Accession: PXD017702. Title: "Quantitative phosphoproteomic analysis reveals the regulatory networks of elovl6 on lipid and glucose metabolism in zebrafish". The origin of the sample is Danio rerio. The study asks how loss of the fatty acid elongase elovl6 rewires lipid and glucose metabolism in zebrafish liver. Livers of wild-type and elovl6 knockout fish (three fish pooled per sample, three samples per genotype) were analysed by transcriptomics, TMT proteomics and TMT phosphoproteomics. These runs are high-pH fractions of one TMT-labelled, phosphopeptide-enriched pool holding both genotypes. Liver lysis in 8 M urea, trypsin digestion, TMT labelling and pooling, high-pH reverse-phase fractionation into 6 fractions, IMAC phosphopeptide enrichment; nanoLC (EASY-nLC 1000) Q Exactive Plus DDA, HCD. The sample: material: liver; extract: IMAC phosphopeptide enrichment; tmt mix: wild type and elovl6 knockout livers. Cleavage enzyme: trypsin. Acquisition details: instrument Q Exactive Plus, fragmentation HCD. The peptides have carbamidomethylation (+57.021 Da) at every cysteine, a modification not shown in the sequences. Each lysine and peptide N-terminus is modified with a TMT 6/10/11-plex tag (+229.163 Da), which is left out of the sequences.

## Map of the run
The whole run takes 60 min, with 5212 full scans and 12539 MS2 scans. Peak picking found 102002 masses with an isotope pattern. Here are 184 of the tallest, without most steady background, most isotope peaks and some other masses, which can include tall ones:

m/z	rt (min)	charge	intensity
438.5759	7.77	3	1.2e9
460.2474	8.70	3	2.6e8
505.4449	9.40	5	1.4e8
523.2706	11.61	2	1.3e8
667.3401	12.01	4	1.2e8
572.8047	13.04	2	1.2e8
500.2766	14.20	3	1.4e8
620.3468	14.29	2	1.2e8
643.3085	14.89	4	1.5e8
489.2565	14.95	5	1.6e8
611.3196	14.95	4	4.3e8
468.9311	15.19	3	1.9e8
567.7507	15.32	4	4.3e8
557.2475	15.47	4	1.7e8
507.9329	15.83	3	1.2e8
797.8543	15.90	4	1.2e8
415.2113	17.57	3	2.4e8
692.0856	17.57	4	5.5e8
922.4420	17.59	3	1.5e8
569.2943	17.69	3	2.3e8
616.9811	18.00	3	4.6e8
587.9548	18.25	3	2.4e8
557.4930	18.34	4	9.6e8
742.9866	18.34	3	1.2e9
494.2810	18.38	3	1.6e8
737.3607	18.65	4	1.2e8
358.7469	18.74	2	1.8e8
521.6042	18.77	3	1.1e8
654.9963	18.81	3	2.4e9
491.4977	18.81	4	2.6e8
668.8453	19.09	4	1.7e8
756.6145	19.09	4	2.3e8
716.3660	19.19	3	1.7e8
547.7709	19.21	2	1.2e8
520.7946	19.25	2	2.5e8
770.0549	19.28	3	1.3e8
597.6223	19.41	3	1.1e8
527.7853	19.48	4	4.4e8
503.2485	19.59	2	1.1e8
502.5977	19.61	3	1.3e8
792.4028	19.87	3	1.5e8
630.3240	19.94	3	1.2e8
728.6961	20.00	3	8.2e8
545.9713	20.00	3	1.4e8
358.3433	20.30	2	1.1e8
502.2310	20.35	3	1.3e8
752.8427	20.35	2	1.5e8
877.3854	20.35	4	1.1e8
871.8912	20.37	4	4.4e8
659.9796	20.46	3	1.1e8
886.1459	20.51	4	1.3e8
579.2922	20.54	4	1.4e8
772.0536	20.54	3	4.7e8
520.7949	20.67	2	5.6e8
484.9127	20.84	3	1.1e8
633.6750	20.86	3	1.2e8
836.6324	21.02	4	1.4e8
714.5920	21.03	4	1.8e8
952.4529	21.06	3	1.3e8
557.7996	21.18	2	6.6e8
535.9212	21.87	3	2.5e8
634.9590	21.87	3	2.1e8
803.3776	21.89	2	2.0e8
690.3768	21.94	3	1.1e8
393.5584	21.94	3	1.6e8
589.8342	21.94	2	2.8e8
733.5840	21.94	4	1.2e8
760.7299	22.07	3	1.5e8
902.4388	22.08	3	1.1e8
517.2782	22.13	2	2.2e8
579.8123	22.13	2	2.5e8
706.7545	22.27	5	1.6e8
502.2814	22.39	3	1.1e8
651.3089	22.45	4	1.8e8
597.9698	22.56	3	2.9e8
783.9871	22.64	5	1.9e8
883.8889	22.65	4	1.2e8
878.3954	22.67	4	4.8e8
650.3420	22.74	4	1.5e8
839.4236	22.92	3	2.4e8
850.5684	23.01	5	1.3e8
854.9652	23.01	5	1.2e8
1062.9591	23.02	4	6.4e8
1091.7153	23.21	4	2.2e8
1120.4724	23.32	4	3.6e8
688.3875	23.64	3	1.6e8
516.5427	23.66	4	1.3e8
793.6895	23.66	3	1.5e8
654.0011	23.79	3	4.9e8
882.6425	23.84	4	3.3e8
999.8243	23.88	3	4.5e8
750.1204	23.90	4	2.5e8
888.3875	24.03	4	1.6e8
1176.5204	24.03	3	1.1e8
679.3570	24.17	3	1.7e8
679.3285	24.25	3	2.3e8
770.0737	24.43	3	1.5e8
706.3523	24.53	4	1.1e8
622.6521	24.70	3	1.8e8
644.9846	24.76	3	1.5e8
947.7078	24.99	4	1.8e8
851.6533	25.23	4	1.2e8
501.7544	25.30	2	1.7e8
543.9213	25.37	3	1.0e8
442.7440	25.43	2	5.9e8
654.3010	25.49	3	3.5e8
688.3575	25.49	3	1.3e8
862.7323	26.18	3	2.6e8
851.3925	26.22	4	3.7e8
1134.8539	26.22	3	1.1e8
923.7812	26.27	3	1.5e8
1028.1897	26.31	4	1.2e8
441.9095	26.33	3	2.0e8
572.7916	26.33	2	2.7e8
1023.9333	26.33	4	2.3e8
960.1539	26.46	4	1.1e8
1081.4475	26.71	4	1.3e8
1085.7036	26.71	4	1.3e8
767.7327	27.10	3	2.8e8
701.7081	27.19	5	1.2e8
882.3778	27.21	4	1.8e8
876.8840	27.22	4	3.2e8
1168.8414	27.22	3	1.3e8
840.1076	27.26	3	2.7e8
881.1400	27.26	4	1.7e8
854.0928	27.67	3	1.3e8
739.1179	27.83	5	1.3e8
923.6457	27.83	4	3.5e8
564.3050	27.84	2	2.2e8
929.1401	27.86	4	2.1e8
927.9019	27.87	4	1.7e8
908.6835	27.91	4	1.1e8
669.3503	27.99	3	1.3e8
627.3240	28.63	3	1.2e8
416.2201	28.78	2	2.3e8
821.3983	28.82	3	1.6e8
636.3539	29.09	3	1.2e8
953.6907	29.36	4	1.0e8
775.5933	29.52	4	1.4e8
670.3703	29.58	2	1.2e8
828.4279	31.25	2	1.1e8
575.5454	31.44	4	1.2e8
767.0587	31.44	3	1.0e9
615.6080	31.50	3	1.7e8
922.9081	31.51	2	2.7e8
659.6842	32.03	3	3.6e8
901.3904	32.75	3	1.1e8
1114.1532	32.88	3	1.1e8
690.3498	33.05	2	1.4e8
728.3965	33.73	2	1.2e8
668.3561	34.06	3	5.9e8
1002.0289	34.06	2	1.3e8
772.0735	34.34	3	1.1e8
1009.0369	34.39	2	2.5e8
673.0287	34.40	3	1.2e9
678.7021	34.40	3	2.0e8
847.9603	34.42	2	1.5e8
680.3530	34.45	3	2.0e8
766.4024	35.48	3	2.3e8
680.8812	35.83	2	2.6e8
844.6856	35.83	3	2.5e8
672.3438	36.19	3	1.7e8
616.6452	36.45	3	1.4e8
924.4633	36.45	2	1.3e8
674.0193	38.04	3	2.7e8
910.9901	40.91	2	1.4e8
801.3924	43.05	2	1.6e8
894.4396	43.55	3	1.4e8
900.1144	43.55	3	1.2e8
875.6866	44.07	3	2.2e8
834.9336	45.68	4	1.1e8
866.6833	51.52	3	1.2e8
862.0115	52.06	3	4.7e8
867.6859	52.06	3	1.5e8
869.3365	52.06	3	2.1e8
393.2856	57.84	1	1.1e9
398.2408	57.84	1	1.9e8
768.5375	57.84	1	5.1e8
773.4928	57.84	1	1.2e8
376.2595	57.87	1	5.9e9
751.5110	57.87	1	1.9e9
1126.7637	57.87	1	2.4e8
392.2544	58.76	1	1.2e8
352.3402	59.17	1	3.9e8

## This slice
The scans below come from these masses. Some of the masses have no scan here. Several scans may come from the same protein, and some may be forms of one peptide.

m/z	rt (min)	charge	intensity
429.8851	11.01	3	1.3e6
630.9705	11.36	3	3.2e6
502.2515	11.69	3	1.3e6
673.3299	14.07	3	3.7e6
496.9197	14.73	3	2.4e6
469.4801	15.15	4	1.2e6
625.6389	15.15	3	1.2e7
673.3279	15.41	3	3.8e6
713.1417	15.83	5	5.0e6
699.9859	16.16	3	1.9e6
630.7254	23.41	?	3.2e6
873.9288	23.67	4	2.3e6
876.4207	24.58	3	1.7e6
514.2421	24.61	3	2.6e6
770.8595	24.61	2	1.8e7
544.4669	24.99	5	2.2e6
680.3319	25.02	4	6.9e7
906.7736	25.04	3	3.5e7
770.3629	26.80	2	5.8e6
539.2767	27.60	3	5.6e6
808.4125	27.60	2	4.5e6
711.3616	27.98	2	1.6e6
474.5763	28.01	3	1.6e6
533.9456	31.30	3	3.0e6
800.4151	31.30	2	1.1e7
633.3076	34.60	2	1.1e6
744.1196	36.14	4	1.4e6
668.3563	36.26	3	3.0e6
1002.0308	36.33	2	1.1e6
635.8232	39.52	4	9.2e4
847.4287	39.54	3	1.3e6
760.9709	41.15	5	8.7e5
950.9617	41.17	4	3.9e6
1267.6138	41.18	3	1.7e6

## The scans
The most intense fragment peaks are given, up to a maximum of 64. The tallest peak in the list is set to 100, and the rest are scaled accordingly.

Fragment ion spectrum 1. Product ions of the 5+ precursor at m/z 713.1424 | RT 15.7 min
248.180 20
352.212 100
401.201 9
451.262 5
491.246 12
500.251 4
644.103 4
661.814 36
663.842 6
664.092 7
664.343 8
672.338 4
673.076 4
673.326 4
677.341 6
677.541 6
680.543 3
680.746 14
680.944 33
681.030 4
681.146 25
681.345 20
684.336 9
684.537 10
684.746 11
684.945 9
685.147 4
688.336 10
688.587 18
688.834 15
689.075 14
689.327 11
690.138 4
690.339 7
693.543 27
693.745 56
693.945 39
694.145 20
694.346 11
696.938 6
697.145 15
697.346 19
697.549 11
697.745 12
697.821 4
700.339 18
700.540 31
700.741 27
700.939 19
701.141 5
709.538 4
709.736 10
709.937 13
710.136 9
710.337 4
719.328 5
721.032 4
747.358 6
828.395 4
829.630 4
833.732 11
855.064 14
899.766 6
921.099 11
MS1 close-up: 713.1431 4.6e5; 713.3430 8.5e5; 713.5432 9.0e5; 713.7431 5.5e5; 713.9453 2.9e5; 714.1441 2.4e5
Assignments: no assignments
Proposed sequence: unidentified

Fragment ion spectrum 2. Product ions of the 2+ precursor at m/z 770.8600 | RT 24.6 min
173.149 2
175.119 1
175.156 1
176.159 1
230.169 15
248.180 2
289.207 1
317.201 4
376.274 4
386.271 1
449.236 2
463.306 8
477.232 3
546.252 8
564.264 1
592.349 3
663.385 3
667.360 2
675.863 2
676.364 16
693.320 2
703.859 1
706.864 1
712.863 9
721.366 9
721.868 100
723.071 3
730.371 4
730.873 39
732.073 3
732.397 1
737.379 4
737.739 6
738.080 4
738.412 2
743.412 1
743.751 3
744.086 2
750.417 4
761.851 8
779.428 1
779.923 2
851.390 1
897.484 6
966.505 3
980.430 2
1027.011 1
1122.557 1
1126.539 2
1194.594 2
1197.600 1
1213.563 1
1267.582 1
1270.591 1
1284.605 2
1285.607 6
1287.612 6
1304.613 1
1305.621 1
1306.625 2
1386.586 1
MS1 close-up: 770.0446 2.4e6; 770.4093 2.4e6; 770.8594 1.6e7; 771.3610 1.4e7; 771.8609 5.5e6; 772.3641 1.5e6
Assignments:
376.274  y1+
463.306  y2+
592.349  y3+
663.385  y4+
750.417  y5+
897.484  y6+
317.201  b1+
477.232  b2+
966.505  y7-H3PO4+
1126.539  y8-H3PO4+
546.252  b3-H3PO4+
693.320  b4-H3PO4+
851.390  b6-H3PO4+
980.430  b7-H3PO4+
289.207  a1+
449.236  a2+
721.868  precursor-H3PO4++
761.851  precursor-H2O++
230.169  tag ion
Proposed sequence: SCS[Phospho]FSAESK
Probability correct: 0.98
Runners-up: nothing close
From: DENN domain-containing protein 4C isoform X1 (dennd4c, A0A8M2BE44)

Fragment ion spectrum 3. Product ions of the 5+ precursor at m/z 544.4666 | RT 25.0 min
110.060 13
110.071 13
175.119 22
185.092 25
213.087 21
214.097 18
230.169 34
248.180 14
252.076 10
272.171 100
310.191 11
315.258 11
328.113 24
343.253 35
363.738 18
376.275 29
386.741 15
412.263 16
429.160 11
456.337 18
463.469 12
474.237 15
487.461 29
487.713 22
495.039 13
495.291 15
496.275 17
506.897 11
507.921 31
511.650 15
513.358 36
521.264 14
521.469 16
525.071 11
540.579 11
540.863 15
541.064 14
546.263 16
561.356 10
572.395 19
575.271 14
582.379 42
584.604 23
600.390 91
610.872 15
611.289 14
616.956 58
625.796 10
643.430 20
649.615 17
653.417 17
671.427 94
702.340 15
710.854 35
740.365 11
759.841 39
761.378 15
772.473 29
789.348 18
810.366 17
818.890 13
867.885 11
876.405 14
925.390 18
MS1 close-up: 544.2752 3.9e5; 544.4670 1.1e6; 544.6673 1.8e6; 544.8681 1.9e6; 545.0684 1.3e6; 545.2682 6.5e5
Assignments:
175.119  y1+
272.171  y2+
759.841  y12++
506.897  y12+++
810.366  y13++
540.579  y13+++
867.885  y14++
925.390  y15++
649.615  y16+++
343.253  b1+
456.337  b2+
513.358  b3+
600.390  b4+
671.427  b5+
772.473  b6+
710.854  y12-H3PO4++
761.378  y13-H3PO4++
818.890  y14-H3PO4++
876.405  y15-H3PO4++
582.379  b4-H2O+
653.417  b5-H2O+
315.258  a1+
572.395  a4+
643.430  a5+
540.863  precursor-H2O^5
541.064  precursor-NH3^5
185.092  int PD-CO
213.087  int PD
328.113  int PDD
429.160  int TPDD
230.169  tag ion
Proposed sequence: ILGSATPDDTPQERPNSDRS[Phospho]PR
Probability correct: 0.90
Runners-up: ILGSATPDDTPQERPNS[Phospho]DRSPR 0.05
From: SUZ RNA-binding domain-containing (szrd1, Q504E7)

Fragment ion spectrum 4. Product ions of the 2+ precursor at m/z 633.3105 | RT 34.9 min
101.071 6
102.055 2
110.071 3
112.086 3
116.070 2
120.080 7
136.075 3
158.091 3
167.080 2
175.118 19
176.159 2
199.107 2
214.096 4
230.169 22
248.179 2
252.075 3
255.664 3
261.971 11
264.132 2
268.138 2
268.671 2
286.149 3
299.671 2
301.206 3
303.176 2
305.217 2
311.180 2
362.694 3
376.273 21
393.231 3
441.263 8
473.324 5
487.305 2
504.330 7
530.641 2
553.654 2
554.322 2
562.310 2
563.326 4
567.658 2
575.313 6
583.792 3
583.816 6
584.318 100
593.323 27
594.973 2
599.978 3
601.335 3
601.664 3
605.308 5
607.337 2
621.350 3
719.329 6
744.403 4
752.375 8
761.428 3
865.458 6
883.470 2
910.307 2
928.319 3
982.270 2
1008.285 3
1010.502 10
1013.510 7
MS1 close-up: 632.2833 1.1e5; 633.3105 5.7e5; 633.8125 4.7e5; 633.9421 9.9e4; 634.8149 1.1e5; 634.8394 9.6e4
Assignments:
175.118  y1+
303.176  y2+
563.326  y4+
393.231  b1+
158.091  y1-NH3+
286.149  y2-NH3+
605.308  b3-H3PO4+
752.375  b4-H3PO4+
865.458  b5-H3PO4+
584.318  precursor-H3PO4++
101.071  Q immonium
102.055  E immonium
112.086  R-NH3 immonium
120.080  F immonium
136.075  Y immonium
230.169  tag ion
Proposed sequence: YET[Phospho]FLQR
Probability correct: 0.80
Runners-up: another sequence or form 0.20
From: Unconventional myosin-Ic (myo1cb, A0A286Y9H2), if the peptide is right

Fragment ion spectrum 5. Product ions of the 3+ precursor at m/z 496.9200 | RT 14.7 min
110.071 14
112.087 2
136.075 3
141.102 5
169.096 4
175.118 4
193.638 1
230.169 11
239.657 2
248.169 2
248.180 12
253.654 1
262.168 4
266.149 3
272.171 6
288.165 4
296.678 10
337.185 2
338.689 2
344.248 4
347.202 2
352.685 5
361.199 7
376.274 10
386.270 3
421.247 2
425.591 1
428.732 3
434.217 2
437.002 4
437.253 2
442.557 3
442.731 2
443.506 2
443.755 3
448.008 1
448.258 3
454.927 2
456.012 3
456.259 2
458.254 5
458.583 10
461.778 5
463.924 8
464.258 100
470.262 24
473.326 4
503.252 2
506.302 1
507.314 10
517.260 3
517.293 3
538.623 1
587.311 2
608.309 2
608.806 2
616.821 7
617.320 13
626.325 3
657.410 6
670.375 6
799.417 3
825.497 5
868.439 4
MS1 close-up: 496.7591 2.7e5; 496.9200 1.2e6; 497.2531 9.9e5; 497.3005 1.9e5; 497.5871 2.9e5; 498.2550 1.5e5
Assignments:
376.274  y1+
507.314  y2+
670.375  y3+
799.417  y4+
386.270  b1+
193.638  b1++
262.168  b2++
868.439  y5-H3PO4+
503.252  y6-H3PO4++
506.302  b2-NH3+
253.654  b2-NH3++
296.678  b3-H3PO4++
361.199  b4-H3PO4++
442.731  b5-H3PO4++
464.258  precursor-H3PO4+++
110.071  H immonium
112.087  R-NH3 immonium
136.075  Y immonium
230.169  tag ion
Proposed sequence: RHS[Phospho]EYMK
Probability correct: 0.90
Runners-up: nothing close
From: Ligand of Numb protein X 2b isoform X1 (lnx2b, A0AC58H6I1)

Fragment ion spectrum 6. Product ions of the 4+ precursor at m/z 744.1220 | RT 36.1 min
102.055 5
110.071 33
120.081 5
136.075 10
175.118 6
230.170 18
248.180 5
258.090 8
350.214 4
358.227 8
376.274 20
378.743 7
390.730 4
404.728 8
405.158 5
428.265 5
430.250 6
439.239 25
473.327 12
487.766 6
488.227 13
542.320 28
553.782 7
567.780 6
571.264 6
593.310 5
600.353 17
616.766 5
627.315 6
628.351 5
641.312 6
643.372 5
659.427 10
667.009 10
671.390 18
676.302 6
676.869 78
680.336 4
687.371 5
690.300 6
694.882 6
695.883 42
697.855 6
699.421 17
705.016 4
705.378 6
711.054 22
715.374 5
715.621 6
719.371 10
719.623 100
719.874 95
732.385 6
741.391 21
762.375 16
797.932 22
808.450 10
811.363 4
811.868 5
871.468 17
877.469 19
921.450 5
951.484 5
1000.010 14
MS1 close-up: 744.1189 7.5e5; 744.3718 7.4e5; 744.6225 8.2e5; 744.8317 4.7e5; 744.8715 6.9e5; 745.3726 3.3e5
Assignments:
376.274  y1+
699.421  y4+
350.214  y4++
428.265  y5++
542.320  y7++
676.869  y10++
741.391  y11++
797.932  y12++
871.468  y13++
951.484  y14++
1000.010  y15++
667.009  y15+++
358.227  b1+
600.353  b3+
671.390  b4+
808.450  b5+
404.728  b5++
488.227  b6++
616.766  b8++
690.300  b9++
811.363  b11++
732.385  y11-H2O++
877.469  b6-H3PO4+
439.239  b6-H3PO4++
487.766  b7-H3PO4++
567.780  b8-H3PO4++
641.312  b9-H3PO4++
697.855  b10-H3PO4++
762.375  b11-H3PO4++
719.623  precursor-H3PO4++++
258.090  int PC
405.158  int PCF
102.055  E immonium
110.071  H immonium
120.081  F immonium
230.170  tag ion
719.874  precursor-H3PO4++++ 13C
811.868  b11++ 13C
Proposed sequence: QIEAHS[Phospho]PCFLEPGDVERPPEK
Probability correct: 0.99
Runners-up: nothing close
From: Inhibitor of growth protein (ing2, Q6DHF1)

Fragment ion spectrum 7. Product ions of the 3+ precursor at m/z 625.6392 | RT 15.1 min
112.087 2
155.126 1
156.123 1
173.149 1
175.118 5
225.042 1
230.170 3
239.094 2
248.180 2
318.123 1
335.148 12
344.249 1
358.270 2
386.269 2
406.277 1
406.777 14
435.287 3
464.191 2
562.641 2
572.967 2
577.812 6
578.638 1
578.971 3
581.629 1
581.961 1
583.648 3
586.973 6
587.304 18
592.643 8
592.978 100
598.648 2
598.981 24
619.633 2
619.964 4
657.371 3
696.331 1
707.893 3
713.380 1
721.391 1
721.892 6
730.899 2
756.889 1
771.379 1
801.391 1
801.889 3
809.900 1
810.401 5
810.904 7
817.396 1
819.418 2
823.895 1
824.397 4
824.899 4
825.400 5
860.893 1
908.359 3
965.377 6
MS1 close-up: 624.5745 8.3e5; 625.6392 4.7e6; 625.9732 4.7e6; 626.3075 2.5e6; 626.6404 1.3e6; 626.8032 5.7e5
Assignments:
175.118  y1+
335.148  y2+
464.191  y3+
908.359  y7+
965.377  y8+
386.269  b1+
318.123  y2-NH3+
696.331  y10-H3PO4++
406.777  b3-H3PO4++
435.287  b4-H3PO4++
657.371  b8-H3PO4++
721.892  b9-H3PO4++
592.978  precursor-H3PO4+++
619.633  precursor-H2O+++
619.964  precursor-NH3+++
112.087  R-NH3 immonium
230.170  tag ion
Proposed sequence: RKS[Phospho]GPSMEECR
Probability correct: 0.99
Runners-up: nothing close
From: Caspase activity and apoptosis inhibitor 1 isoform X1 (caap1, A0AC58FX91)

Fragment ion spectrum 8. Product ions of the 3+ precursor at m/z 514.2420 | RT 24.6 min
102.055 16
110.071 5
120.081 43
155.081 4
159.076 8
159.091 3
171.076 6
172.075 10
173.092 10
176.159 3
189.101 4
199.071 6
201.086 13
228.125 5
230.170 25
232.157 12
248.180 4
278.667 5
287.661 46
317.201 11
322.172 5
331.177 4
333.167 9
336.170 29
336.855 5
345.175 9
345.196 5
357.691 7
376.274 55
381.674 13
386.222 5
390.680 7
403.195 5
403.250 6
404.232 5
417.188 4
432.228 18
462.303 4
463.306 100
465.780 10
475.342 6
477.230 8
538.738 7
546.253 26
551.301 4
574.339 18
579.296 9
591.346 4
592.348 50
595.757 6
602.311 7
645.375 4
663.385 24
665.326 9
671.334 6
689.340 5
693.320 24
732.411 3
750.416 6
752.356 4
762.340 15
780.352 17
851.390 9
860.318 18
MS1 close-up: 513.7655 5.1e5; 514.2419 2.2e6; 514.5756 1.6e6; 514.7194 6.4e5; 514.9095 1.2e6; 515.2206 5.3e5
The same neutral mass as scan 2, in a different charge state and at about the same time. The peaks in common include scan 2's b1+, b2+, y1+, y2+, y3+, y4+ and y5+.
Assignments:
376.274  y1+
463.306  y2+
232.157  y2++
592.348  y3+
663.385  y4+
750.416  y5+
317.201  b1+
477.230  b2+
574.339  y3-H2O+
645.375  y4-H2O+
732.411  y5-H2O+
546.253  b3-H3PO4+
693.320  b4-H3PO4+
780.352  b5-H3PO4+
860.318  b5-H2O+
851.390  b6-H3PO4+
159.076  int SA
173.092  int AE-CO
201.086  int AE
102.055  E immonium
120.081  F immonium
230.170  tag ion
Proposed sequence: SCS[Phospho]FSAESK
Probability correct: 0.99
Runners-up: nothing close
From: DENN domain-containing protein 4C isoform X1 (dennd4c, A0A8M2BE44)

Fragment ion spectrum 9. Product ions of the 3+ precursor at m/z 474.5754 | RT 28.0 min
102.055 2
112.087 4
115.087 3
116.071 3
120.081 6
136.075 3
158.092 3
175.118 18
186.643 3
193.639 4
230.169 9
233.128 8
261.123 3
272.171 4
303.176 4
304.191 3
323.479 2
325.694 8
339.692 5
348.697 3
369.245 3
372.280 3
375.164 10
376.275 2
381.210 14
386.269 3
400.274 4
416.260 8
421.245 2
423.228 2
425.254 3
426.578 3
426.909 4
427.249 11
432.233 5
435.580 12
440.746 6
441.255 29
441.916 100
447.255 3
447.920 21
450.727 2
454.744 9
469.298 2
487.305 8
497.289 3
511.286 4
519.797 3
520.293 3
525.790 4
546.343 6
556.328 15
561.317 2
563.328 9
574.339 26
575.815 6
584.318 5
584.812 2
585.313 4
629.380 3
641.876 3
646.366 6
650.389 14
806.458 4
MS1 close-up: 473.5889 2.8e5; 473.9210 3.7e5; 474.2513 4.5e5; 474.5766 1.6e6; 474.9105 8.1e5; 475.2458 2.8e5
Assignments:
175.118  y1+
303.176  y2+
416.260  y3+
563.328  y4+
386.269  b1+
193.639  b1++
339.692  b3++
158.092  y1-NH3+
646.366  y5-H3PO4+
381.210  b4-H3PO4++
454.744  b5-H3PO4++
511.286  b6-H3PO4++
441.916  precursor-H3PO4+++
102.055  E immonium
112.087  R-NH3 immonium
120.081  F immonium
136.075  Y immonium
230.169  tag ion
Proposed sequence: RYET[Phospho]FLQR
Probability correct: 0.85
Runners-up: another sequence or form 0.15
From: Unconventional myosin-Ic (myo1cb, A0A286Y9H2)

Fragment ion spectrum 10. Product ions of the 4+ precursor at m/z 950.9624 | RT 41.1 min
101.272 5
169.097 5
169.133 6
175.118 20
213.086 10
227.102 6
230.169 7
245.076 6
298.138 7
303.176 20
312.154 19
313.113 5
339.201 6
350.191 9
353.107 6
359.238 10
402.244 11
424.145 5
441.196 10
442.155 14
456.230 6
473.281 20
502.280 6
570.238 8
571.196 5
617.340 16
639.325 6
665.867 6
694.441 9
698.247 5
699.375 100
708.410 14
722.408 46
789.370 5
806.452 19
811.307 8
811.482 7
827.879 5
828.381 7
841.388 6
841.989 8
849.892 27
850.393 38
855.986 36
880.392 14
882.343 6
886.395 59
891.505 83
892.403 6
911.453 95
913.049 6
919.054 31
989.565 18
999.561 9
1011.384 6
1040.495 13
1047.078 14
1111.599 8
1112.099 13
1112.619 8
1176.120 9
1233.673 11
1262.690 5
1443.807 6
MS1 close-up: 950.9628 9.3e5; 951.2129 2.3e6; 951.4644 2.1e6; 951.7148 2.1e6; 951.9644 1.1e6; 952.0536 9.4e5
Assignments:
175.118  y1+
303.176  y2+
402.244  y3+
473.281  y4+
699.375  y6+
350.191  y6++
911.453  y8+
456.230  y8++
1040.495  y9+
502.280  b3+
811.482  b6+
999.561  b8+
1233.673  b10+
617.340  b10++
665.867  b11++
1443.807  b12+
722.408  b12++
806.452  b14++
855.986  b15++
891.505  b16++
989.565  b18++
1047.078  b19++
1111.599  b20++
1176.120  b21++
169.097  int PA
213.086  int PD
227.102  int EP
245.076  int DE
298.138  int AEP
312.154  int PVD
339.201  int PAVA
441.196  int PVDE
570.238  int PVDEE
230.169  tag ion
1112.099  b20++ 13C
Proposed sequence: GQSPLVTSPHPIPAVAPVDEEGS[Phospho]DAEPDPEAVQR
Probability correct: 0.99
Runners-up: nothing close
From: Serine/threonine-protein kinase SIK3 homolog (zgc:66101, Q6NSM8)

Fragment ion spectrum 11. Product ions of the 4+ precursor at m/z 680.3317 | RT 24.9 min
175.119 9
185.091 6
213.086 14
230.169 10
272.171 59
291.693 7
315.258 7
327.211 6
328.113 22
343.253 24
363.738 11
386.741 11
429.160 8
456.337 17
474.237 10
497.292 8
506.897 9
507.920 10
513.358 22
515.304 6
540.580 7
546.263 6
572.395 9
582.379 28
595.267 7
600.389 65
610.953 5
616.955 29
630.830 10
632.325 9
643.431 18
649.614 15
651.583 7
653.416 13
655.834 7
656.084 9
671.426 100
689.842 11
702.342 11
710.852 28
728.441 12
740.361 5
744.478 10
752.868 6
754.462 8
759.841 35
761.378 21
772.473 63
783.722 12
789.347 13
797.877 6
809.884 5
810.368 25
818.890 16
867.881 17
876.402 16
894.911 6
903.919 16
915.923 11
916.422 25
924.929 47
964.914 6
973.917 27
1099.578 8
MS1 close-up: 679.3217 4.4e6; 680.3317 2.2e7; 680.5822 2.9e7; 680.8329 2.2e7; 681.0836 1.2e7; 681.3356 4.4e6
The same neutral mass as scan 3, at another charge and at about the same time. The peaks in common include that scan's y1+, y2+, y12++, y12+++, y13++, y13+++, y14++ and y16+++.
Assignments:
175.119  y1+
272.171  y2+
595.267  y4+
759.841  y12++
506.897  y12+++
810.368  y13++
540.580  y13+++
867.881  y14++
973.917  y16++
649.614  y16+++
343.253  b1+
456.337  b2+
513.358  b3+
600.389  b4+
671.426  b5+
772.473  b6+
1099.578  b9+
497.292  y4-H3PO4+
710.852  y12-H3PO4++
761.378  y13-H3PO4++
818.890  y14-H3PO4++
876.402  y15-H3PO4++
924.929  y16-H3PO4++
964.914  y16-H2O++
582.379  b4-H2O+
653.416  b5-H2O+
754.462  b6-H2O+
315.258  a1+
572.395  a4+
643.431  a5+
744.478  a6+
655.834  precursor-H3PO4++++
185.091  int PD-CO
213.086  int PD
328.113  int PDD
429.160  int TPDD
230.169  tag ion
656.084  precursor-H3PO4++++ 13C
Proposed sequence: ILGSATPDDTPQERPNSDRS[Phospho]PR
Probability correct: 0.90
Runners-up: ILGSATPDDTPQERPNS[Phospho]DRSPR 0.05
From: SUZ RNA-binding domain-containing (szrd1, Q504E7)

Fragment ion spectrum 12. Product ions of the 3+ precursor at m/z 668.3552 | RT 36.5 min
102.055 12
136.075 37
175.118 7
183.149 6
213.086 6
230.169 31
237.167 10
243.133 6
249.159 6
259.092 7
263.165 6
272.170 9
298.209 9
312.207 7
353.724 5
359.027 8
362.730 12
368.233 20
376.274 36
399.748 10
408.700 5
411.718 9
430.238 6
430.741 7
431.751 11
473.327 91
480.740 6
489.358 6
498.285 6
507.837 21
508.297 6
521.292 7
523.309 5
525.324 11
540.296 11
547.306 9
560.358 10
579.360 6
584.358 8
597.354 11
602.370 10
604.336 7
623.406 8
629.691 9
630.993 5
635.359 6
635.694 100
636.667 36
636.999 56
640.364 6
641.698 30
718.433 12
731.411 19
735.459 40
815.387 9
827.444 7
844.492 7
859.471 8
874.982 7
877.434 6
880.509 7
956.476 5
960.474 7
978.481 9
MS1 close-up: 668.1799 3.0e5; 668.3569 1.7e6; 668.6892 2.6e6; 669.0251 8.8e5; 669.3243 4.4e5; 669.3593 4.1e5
Assignments:
175.118  y1+
272.170  y2+
525.324  y4+
263.165  y4++
735.459  y6+
368.233  y6++
604.336  y10++
508.297  y4-NH3+
718.433  y6-NH3+
498.285  b3-H3PO4+
597.354  b4-H3PO4+
827.444  b6-H3PO4+
956.476  b7-H3PO4+
635.694  precursor-H3PO4+++
102.055  E immonium
230.169  tag ion
Proposed sequence: AQS[Phospho]VTEETLPIPRPR
Probability correct: 0.85
Runners-up: AQSVT[Phospho]EETLPIPRPR 0.15
From: Capping protein, Arp2/3 and myosin-I linker protein 2 isoform X1 (carmil2, A0AC58HU45)

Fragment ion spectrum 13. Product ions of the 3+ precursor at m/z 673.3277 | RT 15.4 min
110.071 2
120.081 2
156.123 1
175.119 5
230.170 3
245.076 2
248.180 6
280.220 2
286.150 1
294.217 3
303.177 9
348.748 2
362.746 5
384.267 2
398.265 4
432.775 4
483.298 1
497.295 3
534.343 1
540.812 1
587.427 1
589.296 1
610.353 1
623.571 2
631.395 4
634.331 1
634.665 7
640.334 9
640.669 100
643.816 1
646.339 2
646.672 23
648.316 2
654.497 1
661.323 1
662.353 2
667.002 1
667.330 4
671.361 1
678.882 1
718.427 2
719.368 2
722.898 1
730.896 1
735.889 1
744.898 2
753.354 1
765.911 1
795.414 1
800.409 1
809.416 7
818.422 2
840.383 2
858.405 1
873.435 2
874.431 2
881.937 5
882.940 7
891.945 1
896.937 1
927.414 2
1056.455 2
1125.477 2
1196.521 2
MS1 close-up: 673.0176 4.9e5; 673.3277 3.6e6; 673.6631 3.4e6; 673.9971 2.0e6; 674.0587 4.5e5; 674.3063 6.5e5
Assignments:
175.119  y1+
303.177  y2+
753.354  y6+
840.383  y7+
927.414  y8+
1056.455  y9+
587.427  b1+
294.217  b1++
362.746  b2++
398.265  b3++
858.405  b11++
286.150  y2-NH3+
1125.477  y10-H3PO4+
1196.521  y11-H3PO4+
432.775  b4-H3PO4++
497.295  b5-H3PO4++
540.812  b6-H3PO4++
671.361  b9-H3PO4++
744.898  b10-H3PO4++
809.416  b11-H3PO4++
640.669  precursor-H3PO4+++
667.330  precursor-H2O+++
110.071  H immonium
120.081  F immonium
230.170  tag ion
Proposed sequence: KHAS[Phospho]ESSSSFEQR
Probability correct: 0.99
Runners-up: nothing close
From: Capping protein, Arp2/3 and myosin-I linker protein 2 isoform X1 (carmil2, A0AC58HU45)

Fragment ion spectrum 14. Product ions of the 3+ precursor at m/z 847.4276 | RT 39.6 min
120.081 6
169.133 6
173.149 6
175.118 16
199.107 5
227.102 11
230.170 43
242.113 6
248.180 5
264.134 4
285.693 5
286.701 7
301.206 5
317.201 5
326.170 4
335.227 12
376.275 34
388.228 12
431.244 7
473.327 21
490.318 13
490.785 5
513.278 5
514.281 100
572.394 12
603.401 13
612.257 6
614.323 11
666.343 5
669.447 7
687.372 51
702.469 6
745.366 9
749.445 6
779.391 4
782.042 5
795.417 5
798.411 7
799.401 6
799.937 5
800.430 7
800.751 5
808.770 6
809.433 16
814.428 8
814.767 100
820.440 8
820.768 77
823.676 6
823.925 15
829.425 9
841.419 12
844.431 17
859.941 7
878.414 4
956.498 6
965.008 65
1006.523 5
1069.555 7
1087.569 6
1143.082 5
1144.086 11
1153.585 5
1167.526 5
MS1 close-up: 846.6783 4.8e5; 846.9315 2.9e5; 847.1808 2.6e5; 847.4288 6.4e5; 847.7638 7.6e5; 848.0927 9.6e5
Assignments:
175.118  y1+
388.228  y3+
614.323  y5+
745.366  y6+
844.431  y7+
687.372  y10++
859.941  y13++
965.008  y15++
317.201  b1+
431.244  b2+
612.257  b3+
1167.526  b8+
956.498  y15-NH3++
1006.523  y16-H3PO4++
514.281  b3-H3PO4+
1069.555  b8-H3PO4+
799.937  b11-H3PO4++
814.767  precursor-H3PO4+++
841.419  precursor-H2O+++
199.107  int PE-CO
227.102  int PE
326.170  int PEV
230.170  tag ion
Proposed sequence: SNT[Phospho]PIMVDGKDVMPEVNR
Probability correct: 0.99
Runners-up: nothing close
From: Glucose-6-phosphate isomerase (gpia, Q8QFU2)

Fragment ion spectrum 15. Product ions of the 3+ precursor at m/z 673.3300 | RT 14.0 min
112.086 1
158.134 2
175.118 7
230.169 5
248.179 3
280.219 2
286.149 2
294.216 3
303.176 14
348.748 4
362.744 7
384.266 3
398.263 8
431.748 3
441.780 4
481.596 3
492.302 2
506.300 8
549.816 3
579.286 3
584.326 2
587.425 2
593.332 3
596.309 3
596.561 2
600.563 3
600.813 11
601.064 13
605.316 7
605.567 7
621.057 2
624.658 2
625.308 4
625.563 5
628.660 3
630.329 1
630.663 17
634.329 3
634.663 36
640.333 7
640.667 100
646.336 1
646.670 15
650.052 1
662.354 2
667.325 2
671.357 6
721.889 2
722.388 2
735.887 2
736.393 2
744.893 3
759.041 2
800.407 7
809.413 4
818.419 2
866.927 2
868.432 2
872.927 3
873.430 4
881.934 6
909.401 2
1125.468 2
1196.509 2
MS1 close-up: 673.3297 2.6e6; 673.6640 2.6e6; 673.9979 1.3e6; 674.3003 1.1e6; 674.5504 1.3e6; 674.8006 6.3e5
Assignments:
175.118  y1+
303.176  y2+
579.286  y4+
587.425  b1+
294.216  b1++
362.744  b2++
398.263  b3++
441.780  b4++
506.300  b5++
549.816  b6++
593.332  b7++
286.149  y2-NH3+
909.401  y8-H3PO4+
1125.468  y10-H3PO4+
1196.509  y11-H3PO4+
584.326  b7-H2O++
671.357  b9-H3PO4++
744.893  b10-H3PO4++
809.413  b11-H3PO4++
640.667  precursor-H3PO4+++
667.325  precursor-H2O+++
112.086  R-NH3 immonium
230.169  tag ion
Proposed sequence: KHASESSSS[Phospho]FEQR
Probability correct: 0.40
Runners-up: KHASESS[Phospho]SSFEQR 0.35; KHASESSS[Phospho]SFEQR 0.25
From: Capping protein, Arp2/3 and myosin-I linker protein 2 isoform X1 (carmil2, A0AC58HU45)

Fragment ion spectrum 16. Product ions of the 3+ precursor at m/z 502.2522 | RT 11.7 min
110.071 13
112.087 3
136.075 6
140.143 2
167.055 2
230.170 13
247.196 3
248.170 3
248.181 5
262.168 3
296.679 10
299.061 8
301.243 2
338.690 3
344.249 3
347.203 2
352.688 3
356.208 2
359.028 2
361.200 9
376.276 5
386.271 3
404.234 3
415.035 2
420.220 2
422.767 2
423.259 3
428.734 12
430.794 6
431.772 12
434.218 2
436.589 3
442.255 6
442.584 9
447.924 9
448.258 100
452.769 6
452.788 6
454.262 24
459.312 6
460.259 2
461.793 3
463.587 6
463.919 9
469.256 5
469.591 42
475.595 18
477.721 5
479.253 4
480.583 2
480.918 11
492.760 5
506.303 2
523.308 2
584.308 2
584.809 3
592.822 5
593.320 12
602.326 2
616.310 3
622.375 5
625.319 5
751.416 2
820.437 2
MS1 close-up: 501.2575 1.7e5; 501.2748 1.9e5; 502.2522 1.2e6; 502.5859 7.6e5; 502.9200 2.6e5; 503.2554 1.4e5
Relative to scan 5, this peptide measures about 16.00 Da heavier. The peaks in common include scan 5's b1+, b2++ and y1+. Shifted by that mass: that scan's y2+ to 523.308.
Assignments:
376.276  y1+
523.308  y2+
386.271  b1+
262.168  b2++
459.312  y2-CH4SO+
622.375  y3-CH4SO+
751.416  y4-CH4SO+
506.303  b2-NH3+
296.679  b3-H3PO4++
361.200  b4-H3PO4++
469.591  precursor-H3PO4+++
480.918  precursor-CH4SO+++
110.071  H immonium
112.087  R-NH3 immonium
136.075  Y immonium
230.170  tag ion
Proposed sequence: RHS[Phospho]EYM[Oxidation]K
Probability correct: 0.98
Runners-up: nothing close
From: Ligand of Numb protein X 2b isoform X1 (lnx2b, A0AC58H6I1)

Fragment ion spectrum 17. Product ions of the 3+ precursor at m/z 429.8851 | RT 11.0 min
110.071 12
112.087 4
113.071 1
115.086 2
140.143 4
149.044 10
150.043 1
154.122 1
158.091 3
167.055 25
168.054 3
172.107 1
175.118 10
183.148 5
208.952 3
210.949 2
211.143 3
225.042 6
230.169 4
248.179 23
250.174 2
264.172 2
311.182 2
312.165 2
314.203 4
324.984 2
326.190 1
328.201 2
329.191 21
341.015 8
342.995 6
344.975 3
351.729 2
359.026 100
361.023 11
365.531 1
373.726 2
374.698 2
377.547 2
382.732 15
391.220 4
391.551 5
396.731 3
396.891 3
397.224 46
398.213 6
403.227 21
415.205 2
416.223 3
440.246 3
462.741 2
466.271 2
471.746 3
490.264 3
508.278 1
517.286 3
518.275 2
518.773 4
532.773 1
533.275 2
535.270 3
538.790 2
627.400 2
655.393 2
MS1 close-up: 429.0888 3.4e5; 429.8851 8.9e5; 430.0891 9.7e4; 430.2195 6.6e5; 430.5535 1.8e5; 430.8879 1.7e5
Assignments: no assignments
Proposed sequence: unidentified

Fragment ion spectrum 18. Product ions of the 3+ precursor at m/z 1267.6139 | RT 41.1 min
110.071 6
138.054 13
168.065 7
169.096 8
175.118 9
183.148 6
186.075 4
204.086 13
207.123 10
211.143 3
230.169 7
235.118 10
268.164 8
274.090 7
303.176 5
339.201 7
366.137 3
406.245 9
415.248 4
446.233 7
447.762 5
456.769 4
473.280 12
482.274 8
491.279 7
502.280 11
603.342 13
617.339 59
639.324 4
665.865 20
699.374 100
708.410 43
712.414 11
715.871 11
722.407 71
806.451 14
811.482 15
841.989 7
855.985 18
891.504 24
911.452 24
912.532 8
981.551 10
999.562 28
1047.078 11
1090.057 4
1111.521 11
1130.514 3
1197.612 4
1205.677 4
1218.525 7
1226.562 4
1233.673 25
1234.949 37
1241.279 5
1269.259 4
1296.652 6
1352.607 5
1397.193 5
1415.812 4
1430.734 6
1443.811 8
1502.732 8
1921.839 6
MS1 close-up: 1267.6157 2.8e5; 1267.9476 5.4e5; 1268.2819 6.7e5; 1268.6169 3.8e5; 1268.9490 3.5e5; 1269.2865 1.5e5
The same neutral mass as scan 10, at another charge and at about the same time. The peaks in common include that scan's b15++, b16++, b19++, y1+, y2+, y4+, y6+ and y8+.
Assignments:
175.118  y1+
303.176  y2+
473.280  y4+
699.374  y6+
911.452  y8+
1226.562  y11+
415.248  b2+
502.280  b3+
712.414  b5+
811.482  b6+
912.532  b7+
999.562  b8+
1233.673  b10+
617.339  b10++
665.865  b11++
1443.811  b12+
722.407  b12++
806.451  b14++
855.985  b15++
891.504  b16++
1047.078  b19++
1352.607  y13-H3PO4+
1921.839  y18-H3PO4+
1130.514  y22-H3PO4++
981.551  b8-H2O+
1296.652  b24-H3PO4++
1502.732  b28-H3PO4++
1205.677  a10+
1415.812  a12+
1234.949  precursor-H3PO4+++
169.096  int PA
183.148  int PL-CO
207.123  int PH-CO
211.143  int PL
235.118  int PH
268.164  int PAV
339.201  int PAVA
110.071  H immonium
230.169  tag ion
Proposed sequence: GQSPLVTSPHPIPAVAPVDEEGS[Phospho]DAEPDPEAVQR
Probability correct: 0.99
Runners-up: nothing close
From: Serine/threonine-protein kinase SIK3 homolog (zgc:66101, Q6NSM8)

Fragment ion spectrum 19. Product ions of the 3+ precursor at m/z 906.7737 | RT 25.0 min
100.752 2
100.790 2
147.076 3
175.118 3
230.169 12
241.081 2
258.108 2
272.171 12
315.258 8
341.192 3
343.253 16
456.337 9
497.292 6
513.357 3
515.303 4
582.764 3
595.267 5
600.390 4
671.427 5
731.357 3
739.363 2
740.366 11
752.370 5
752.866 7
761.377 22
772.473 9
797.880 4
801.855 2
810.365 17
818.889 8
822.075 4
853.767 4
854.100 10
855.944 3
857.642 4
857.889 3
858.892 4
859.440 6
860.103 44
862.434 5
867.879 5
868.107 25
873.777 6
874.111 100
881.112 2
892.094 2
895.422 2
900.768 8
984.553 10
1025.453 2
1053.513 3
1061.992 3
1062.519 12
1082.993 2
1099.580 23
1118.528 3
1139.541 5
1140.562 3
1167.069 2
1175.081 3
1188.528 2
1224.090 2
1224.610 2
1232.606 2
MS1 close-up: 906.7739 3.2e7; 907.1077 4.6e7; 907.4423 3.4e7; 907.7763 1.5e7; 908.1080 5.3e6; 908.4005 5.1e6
Same neutral mass as scan 11, at another charge and at about the same time. The peaks in common include scan 11's b5+, b6+, b9+, y1+, y2+, y4+, y13++ and y14++.
Assignments:
175.118  y1+
272.171  y2+
595.267  y4+
582.764  y9++
810.365  y13++
867.879  y14++
1188.528  y21++
343.253  b1+
456.337  b2+
513.357  b3+
600.390  b4+
671.427  b5+
772.473  b6+
984.553  b8+
1099.580  b9+
855.944  b14++
1062.519  b18++
1140.562  b19++
341.192  y3-H3PO4+
497.292  y4-H3PO4+
761.377  y13-H3PO4++
801.855  y13-NH3++
818.889  y14-H3PO4++
1082.993  y20-H3PO4++
1139.541  y21-H3PO4++
1053.513  b18-H2O++
1175.081  b20-H3PO4++
315.258  a1+
874.111  precursor-H3PO4+++
900.768  precursor-H2O+++
258.108  int QE
230.169  tag ion
Proposed sequence: ILGSATPDDTPQERPNSDRS[Phospho]PR
Probability correct: 0.95
Runners-up: ILGSATPDDTPQERPNS[Phospho]DRSPR 0.05
From: SUZ RNA-binding domain-containing (szrd1, Q504E7)

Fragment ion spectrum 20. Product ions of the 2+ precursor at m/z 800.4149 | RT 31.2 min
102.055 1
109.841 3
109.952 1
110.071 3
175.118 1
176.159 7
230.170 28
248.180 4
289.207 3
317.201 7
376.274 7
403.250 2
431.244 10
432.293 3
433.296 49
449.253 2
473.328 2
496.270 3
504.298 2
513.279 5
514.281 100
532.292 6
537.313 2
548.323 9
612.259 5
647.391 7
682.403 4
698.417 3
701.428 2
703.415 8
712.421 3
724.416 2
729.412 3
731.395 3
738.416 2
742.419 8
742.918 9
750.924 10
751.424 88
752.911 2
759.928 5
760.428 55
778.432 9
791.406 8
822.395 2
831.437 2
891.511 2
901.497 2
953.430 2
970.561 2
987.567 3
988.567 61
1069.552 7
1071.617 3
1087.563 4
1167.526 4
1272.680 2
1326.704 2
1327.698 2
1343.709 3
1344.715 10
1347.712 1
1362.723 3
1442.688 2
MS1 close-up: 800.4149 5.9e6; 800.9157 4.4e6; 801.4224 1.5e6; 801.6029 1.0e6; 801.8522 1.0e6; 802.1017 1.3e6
Relative to scan 14, the neutral mass is about 940.45 Da lighter. The peaks in common include that scan's b1+, b2+, b3+ and b8+.
Assignments:
376.274  y1+
433.296  y2+
548.323  y3+
647.391  y4+
778.432  y5+
891.511  y6+
988.567  y7+
317.201  b1+
431.244  b2+
612.259  b3+
822.395  b5+
953.430  b6+
1167.526  b8+
970.561  y7-H2O+
514.281  b3-H3PO4+
724.416  b5-H3PO4+
1069.552  b8-H3PO4+
289.207  a1+
403.250  a2+
751.424  precursor-H3PO4++
791.406  precursor-H2O++
230.170  tag ion
Proposed sequence: SNT[Phospho]PIMVDGK
Probability correct: 0.99
Runners-up: nothing close
From: Glucose-6-phosphate isomerase (gpia, Q8QFU2)

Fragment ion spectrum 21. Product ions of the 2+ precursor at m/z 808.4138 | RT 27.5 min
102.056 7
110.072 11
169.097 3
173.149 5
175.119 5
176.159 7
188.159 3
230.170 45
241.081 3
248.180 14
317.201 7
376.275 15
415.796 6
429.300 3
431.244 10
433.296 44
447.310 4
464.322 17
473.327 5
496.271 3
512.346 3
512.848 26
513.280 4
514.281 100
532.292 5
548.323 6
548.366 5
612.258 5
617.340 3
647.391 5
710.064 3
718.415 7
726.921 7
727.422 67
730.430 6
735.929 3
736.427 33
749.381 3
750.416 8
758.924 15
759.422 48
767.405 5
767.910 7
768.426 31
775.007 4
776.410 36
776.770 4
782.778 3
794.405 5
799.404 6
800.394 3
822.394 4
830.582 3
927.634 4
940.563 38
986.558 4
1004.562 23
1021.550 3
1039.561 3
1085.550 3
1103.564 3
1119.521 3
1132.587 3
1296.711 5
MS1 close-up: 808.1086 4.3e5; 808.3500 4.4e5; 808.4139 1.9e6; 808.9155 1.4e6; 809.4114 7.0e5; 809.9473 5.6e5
Relative to scan 20, the neutral mass is about 16.00 Da heavier. The peaks in common include that scan's b1+, b2+, b3+, b5+, y1+, y2+, y3+ and y4+. Shifted by that mass: scan 20's y7+ to 1004.562.
Assignments:
376.275  y1+
433.296  y2+
548.323  y3+
647.391  y4+
1004.562  y7+
317.201  b1+
431.244  b2+
612.258  b3+
822.394  b5+
730.430  y5-CH4SO+
776.410  y5-H2O+
940.563  y7-CH4SO+
986.558  y7-H2O+
514.281  b3-H3PO4+
1085.550  b8-H3PO4+
1119.521  b8-CH4SO+
794.405  a5+
759.422  precursor-H3PO4++
799.404  precursor-H2O++
230.170  tag ion
Proposed sequence: SNT[Phospho]PIM[Oxidation]VDGK
Probability correct: 0.99
Runners-up: nothing close
From: Glucose-6-phosphate isomerase (gpia, Q8QFU2)

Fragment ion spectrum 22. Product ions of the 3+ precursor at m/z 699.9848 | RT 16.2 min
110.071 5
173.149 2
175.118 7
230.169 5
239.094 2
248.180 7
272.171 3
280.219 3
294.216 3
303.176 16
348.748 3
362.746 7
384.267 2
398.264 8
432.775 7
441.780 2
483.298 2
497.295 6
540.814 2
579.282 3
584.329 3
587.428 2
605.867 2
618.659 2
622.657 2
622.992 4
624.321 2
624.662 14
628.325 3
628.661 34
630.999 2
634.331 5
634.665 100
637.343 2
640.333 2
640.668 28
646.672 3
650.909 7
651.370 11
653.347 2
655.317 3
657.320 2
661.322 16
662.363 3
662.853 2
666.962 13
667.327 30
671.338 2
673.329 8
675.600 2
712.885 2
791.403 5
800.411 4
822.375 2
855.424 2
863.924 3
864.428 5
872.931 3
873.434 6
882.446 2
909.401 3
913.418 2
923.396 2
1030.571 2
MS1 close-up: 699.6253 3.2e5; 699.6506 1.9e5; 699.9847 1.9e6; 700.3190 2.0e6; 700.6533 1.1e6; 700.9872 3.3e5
Compared with scan 13, the neutral mass is about 79.97 Da heavier. Shared peaks include scan 13's b1+, b1++, b2++, b3++, y1+ and y2+.
Assignments:
175.118  y1+
303.176  y2+
579.282  y4+
587.428  b1+
294.216  b1++
362.746  b2++
398.264  b3++
822.375  y7-H3PO4+
909.401  y8-H3PO4+
432.775  b4-H3PO4++
497.295  b5-H3PO4++
540.814  b6-H3PO4++
584.329  b7-H3PO4++
913.418  b12-H3PO4++
667.327  precursor-H3PO4+++
110.071  H immonium
230.169  tag ion
Proposed sequence: KHAS[Phospho]ESSSS[Phospho]FEQR
Probability correct: 0.50
Runners-up: KHAS[Phospho]ESSS[Phospho]SFEQR 0.35; KHAS[Phospho]ESS[Phospho]SSFEQR 0.10
From: Capping protein, Arp2/3 and myosin-I linker protein 2 isoform X1 (carmil2, A0AC58HU45)

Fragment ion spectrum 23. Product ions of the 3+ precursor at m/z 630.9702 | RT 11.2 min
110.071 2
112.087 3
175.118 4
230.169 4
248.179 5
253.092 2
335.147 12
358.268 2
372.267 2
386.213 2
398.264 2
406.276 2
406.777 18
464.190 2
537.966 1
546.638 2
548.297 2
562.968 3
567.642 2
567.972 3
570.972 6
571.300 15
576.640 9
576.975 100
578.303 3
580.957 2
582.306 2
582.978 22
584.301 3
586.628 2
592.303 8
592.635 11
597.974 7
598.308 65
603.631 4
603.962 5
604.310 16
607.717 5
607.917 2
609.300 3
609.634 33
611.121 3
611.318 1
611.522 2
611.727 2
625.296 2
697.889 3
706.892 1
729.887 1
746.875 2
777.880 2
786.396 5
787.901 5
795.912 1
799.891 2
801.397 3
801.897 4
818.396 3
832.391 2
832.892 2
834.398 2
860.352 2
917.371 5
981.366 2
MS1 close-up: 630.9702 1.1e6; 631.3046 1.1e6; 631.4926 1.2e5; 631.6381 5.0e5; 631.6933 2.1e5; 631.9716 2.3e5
Relative to scan 7, this peptide measures about 15.99 Da heavier. Shared peaks include that scan's y1+, y2+ and y3+. Moved by the same mass: that scan's y8+ to 981.366.
Assignments:
175.118  y1+
335.147  y2+
464.190  y3+
981.366  y8+
372.267  b2++
860.352  y7-CH4SO+
917.371  y8-CH4SO+
406.777  b3-H3PO4++
729.887  b9-H3PO4++
598.308  precursor-H3PO4+++
609.634  precursor-CH4SO+++
625.296  precursor-NH3+++
112.087  R-NH3 immonium
230.169  tag ion
Proposed sequence: RKS[Phospho]GPSM[Oxidation]EECR
Probability correct: 0.98
Runners-up: nothing close
From: Caspase activity and apoptosis inhibitor 1 isoform X1 (caap1, A0AC58FX91)

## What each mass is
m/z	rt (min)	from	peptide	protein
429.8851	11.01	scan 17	no label	-
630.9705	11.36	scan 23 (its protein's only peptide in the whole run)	RKS[Phospho]GPSM[Oxidation]EECR	caap1 (rests on one peptide)
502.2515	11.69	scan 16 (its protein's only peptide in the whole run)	RHS[Phospho]EYM[Oxidation]K	lnx2b (rests on one peptide)
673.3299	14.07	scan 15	KHASESSSS[Phospho]FEQR (site uncertain)	carmil2
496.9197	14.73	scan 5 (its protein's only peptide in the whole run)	RHS[Phospho]EYMK	lnx2b (rests on one peptide)
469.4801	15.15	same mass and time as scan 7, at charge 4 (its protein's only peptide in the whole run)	RKS[Phospho]GPSMEECR	caap1 (rests on one peptide)
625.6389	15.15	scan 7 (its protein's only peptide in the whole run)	RKS[Phospho]GPSMEECR	caap1 (rests on one peptide)
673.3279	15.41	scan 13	KHAS[Phospho]ESSSSFEQR	carmil2
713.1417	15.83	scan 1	no label	-
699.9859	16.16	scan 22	KHAS[Phospho]ESSSS[Phospho]FEQR (site uncertain)	carmil2
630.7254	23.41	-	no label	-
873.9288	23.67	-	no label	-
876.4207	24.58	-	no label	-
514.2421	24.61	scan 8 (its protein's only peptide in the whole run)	SCS[Phospho]FSAESK	dennd4c (rests on one peptide)
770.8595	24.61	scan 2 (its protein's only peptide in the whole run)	SCS[Phospho]FSAESK	dennd4c (rests on one peptide)
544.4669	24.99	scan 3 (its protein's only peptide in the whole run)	ILGSATPDDTPQERPNSDRS[Phospho]PR (site uncertain)	szrd1 (rests on one peptide)
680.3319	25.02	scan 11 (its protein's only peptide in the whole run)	ILGSATPDDTPQERPNSDRS[Phospho]PR (site uncertain)	szrd1 (rests on one peptide)
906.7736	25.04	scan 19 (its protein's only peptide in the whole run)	ILGSATPDDTPQERPNSDRS[Phospho]PR (site uncertain)	szrd1 (rests on one peptide)
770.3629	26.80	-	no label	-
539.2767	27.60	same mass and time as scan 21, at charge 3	SNT[Phospho]PIM[Oxidation]VDGK	gpia
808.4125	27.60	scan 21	SNT[Phospho]PIM[Oxidation]VDGK	gpia
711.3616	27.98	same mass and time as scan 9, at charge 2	RYET[Phospho]FLQR	myo1cb
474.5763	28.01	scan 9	RYET[Phospho]FLQR	myo1cb
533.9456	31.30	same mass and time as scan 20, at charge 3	SNT[Phospho]PIMVDGK	gpia
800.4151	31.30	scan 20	SNT[Phospho]PIMVDGK	gpia
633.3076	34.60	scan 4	YET[Phospho]FLQR (uncertain)	myo1cb, if the peptide is right
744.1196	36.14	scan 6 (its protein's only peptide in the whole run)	QIEAHS[Phospho]PCFLEPGDVERPPEK	ing2 (rests on one peptide)
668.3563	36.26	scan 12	AQS[Phospho]VTEETLPIPRPR (site uncertain)	carmil2
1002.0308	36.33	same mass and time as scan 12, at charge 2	AQS[Phospho]VTEETLPIPRPR (site uncertain)	carmil2
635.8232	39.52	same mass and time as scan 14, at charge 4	SNT[Phospho]PIMVDGKDVMPEVNR	gpia
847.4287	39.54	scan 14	SNT[Phospho]PIMVDGKDVMPEVNR	gpia
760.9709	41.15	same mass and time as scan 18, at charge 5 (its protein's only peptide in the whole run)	GQSPLVTSPHPIPAVAPVDEEGS[Phospho]DAEPDPEAVQR	zgc:66101 (rests on one peptide)
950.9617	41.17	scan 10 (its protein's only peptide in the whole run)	GQSPLVTSPHPIPAVAPVDEEGS[Phospho]DAEPDPEAVQR	zgc:66101 (rests on one peptide)
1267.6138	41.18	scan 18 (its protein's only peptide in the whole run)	GQSPLVTSPHPIPAVAPVDEEGS[Phospho]DAEPDPEAVQR	zgc:66101 (rests on one peptide)

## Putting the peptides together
- Scans 12, 13, 15 and 22: 2 peptides of Capping protein, Arp2/3 and myosin-I linker protein 2 isoform X1 (carmil2, A0AC58HU45). These scans cover residues 1348-1360 and 1531-1545 of its 1678 residues.
- Scans 14, 20 and 21: 2 peptides of Glucose-6-phosphate isomerase (gpia, Q8QFU2). These scans cover residues 106-123 of its 553 residues.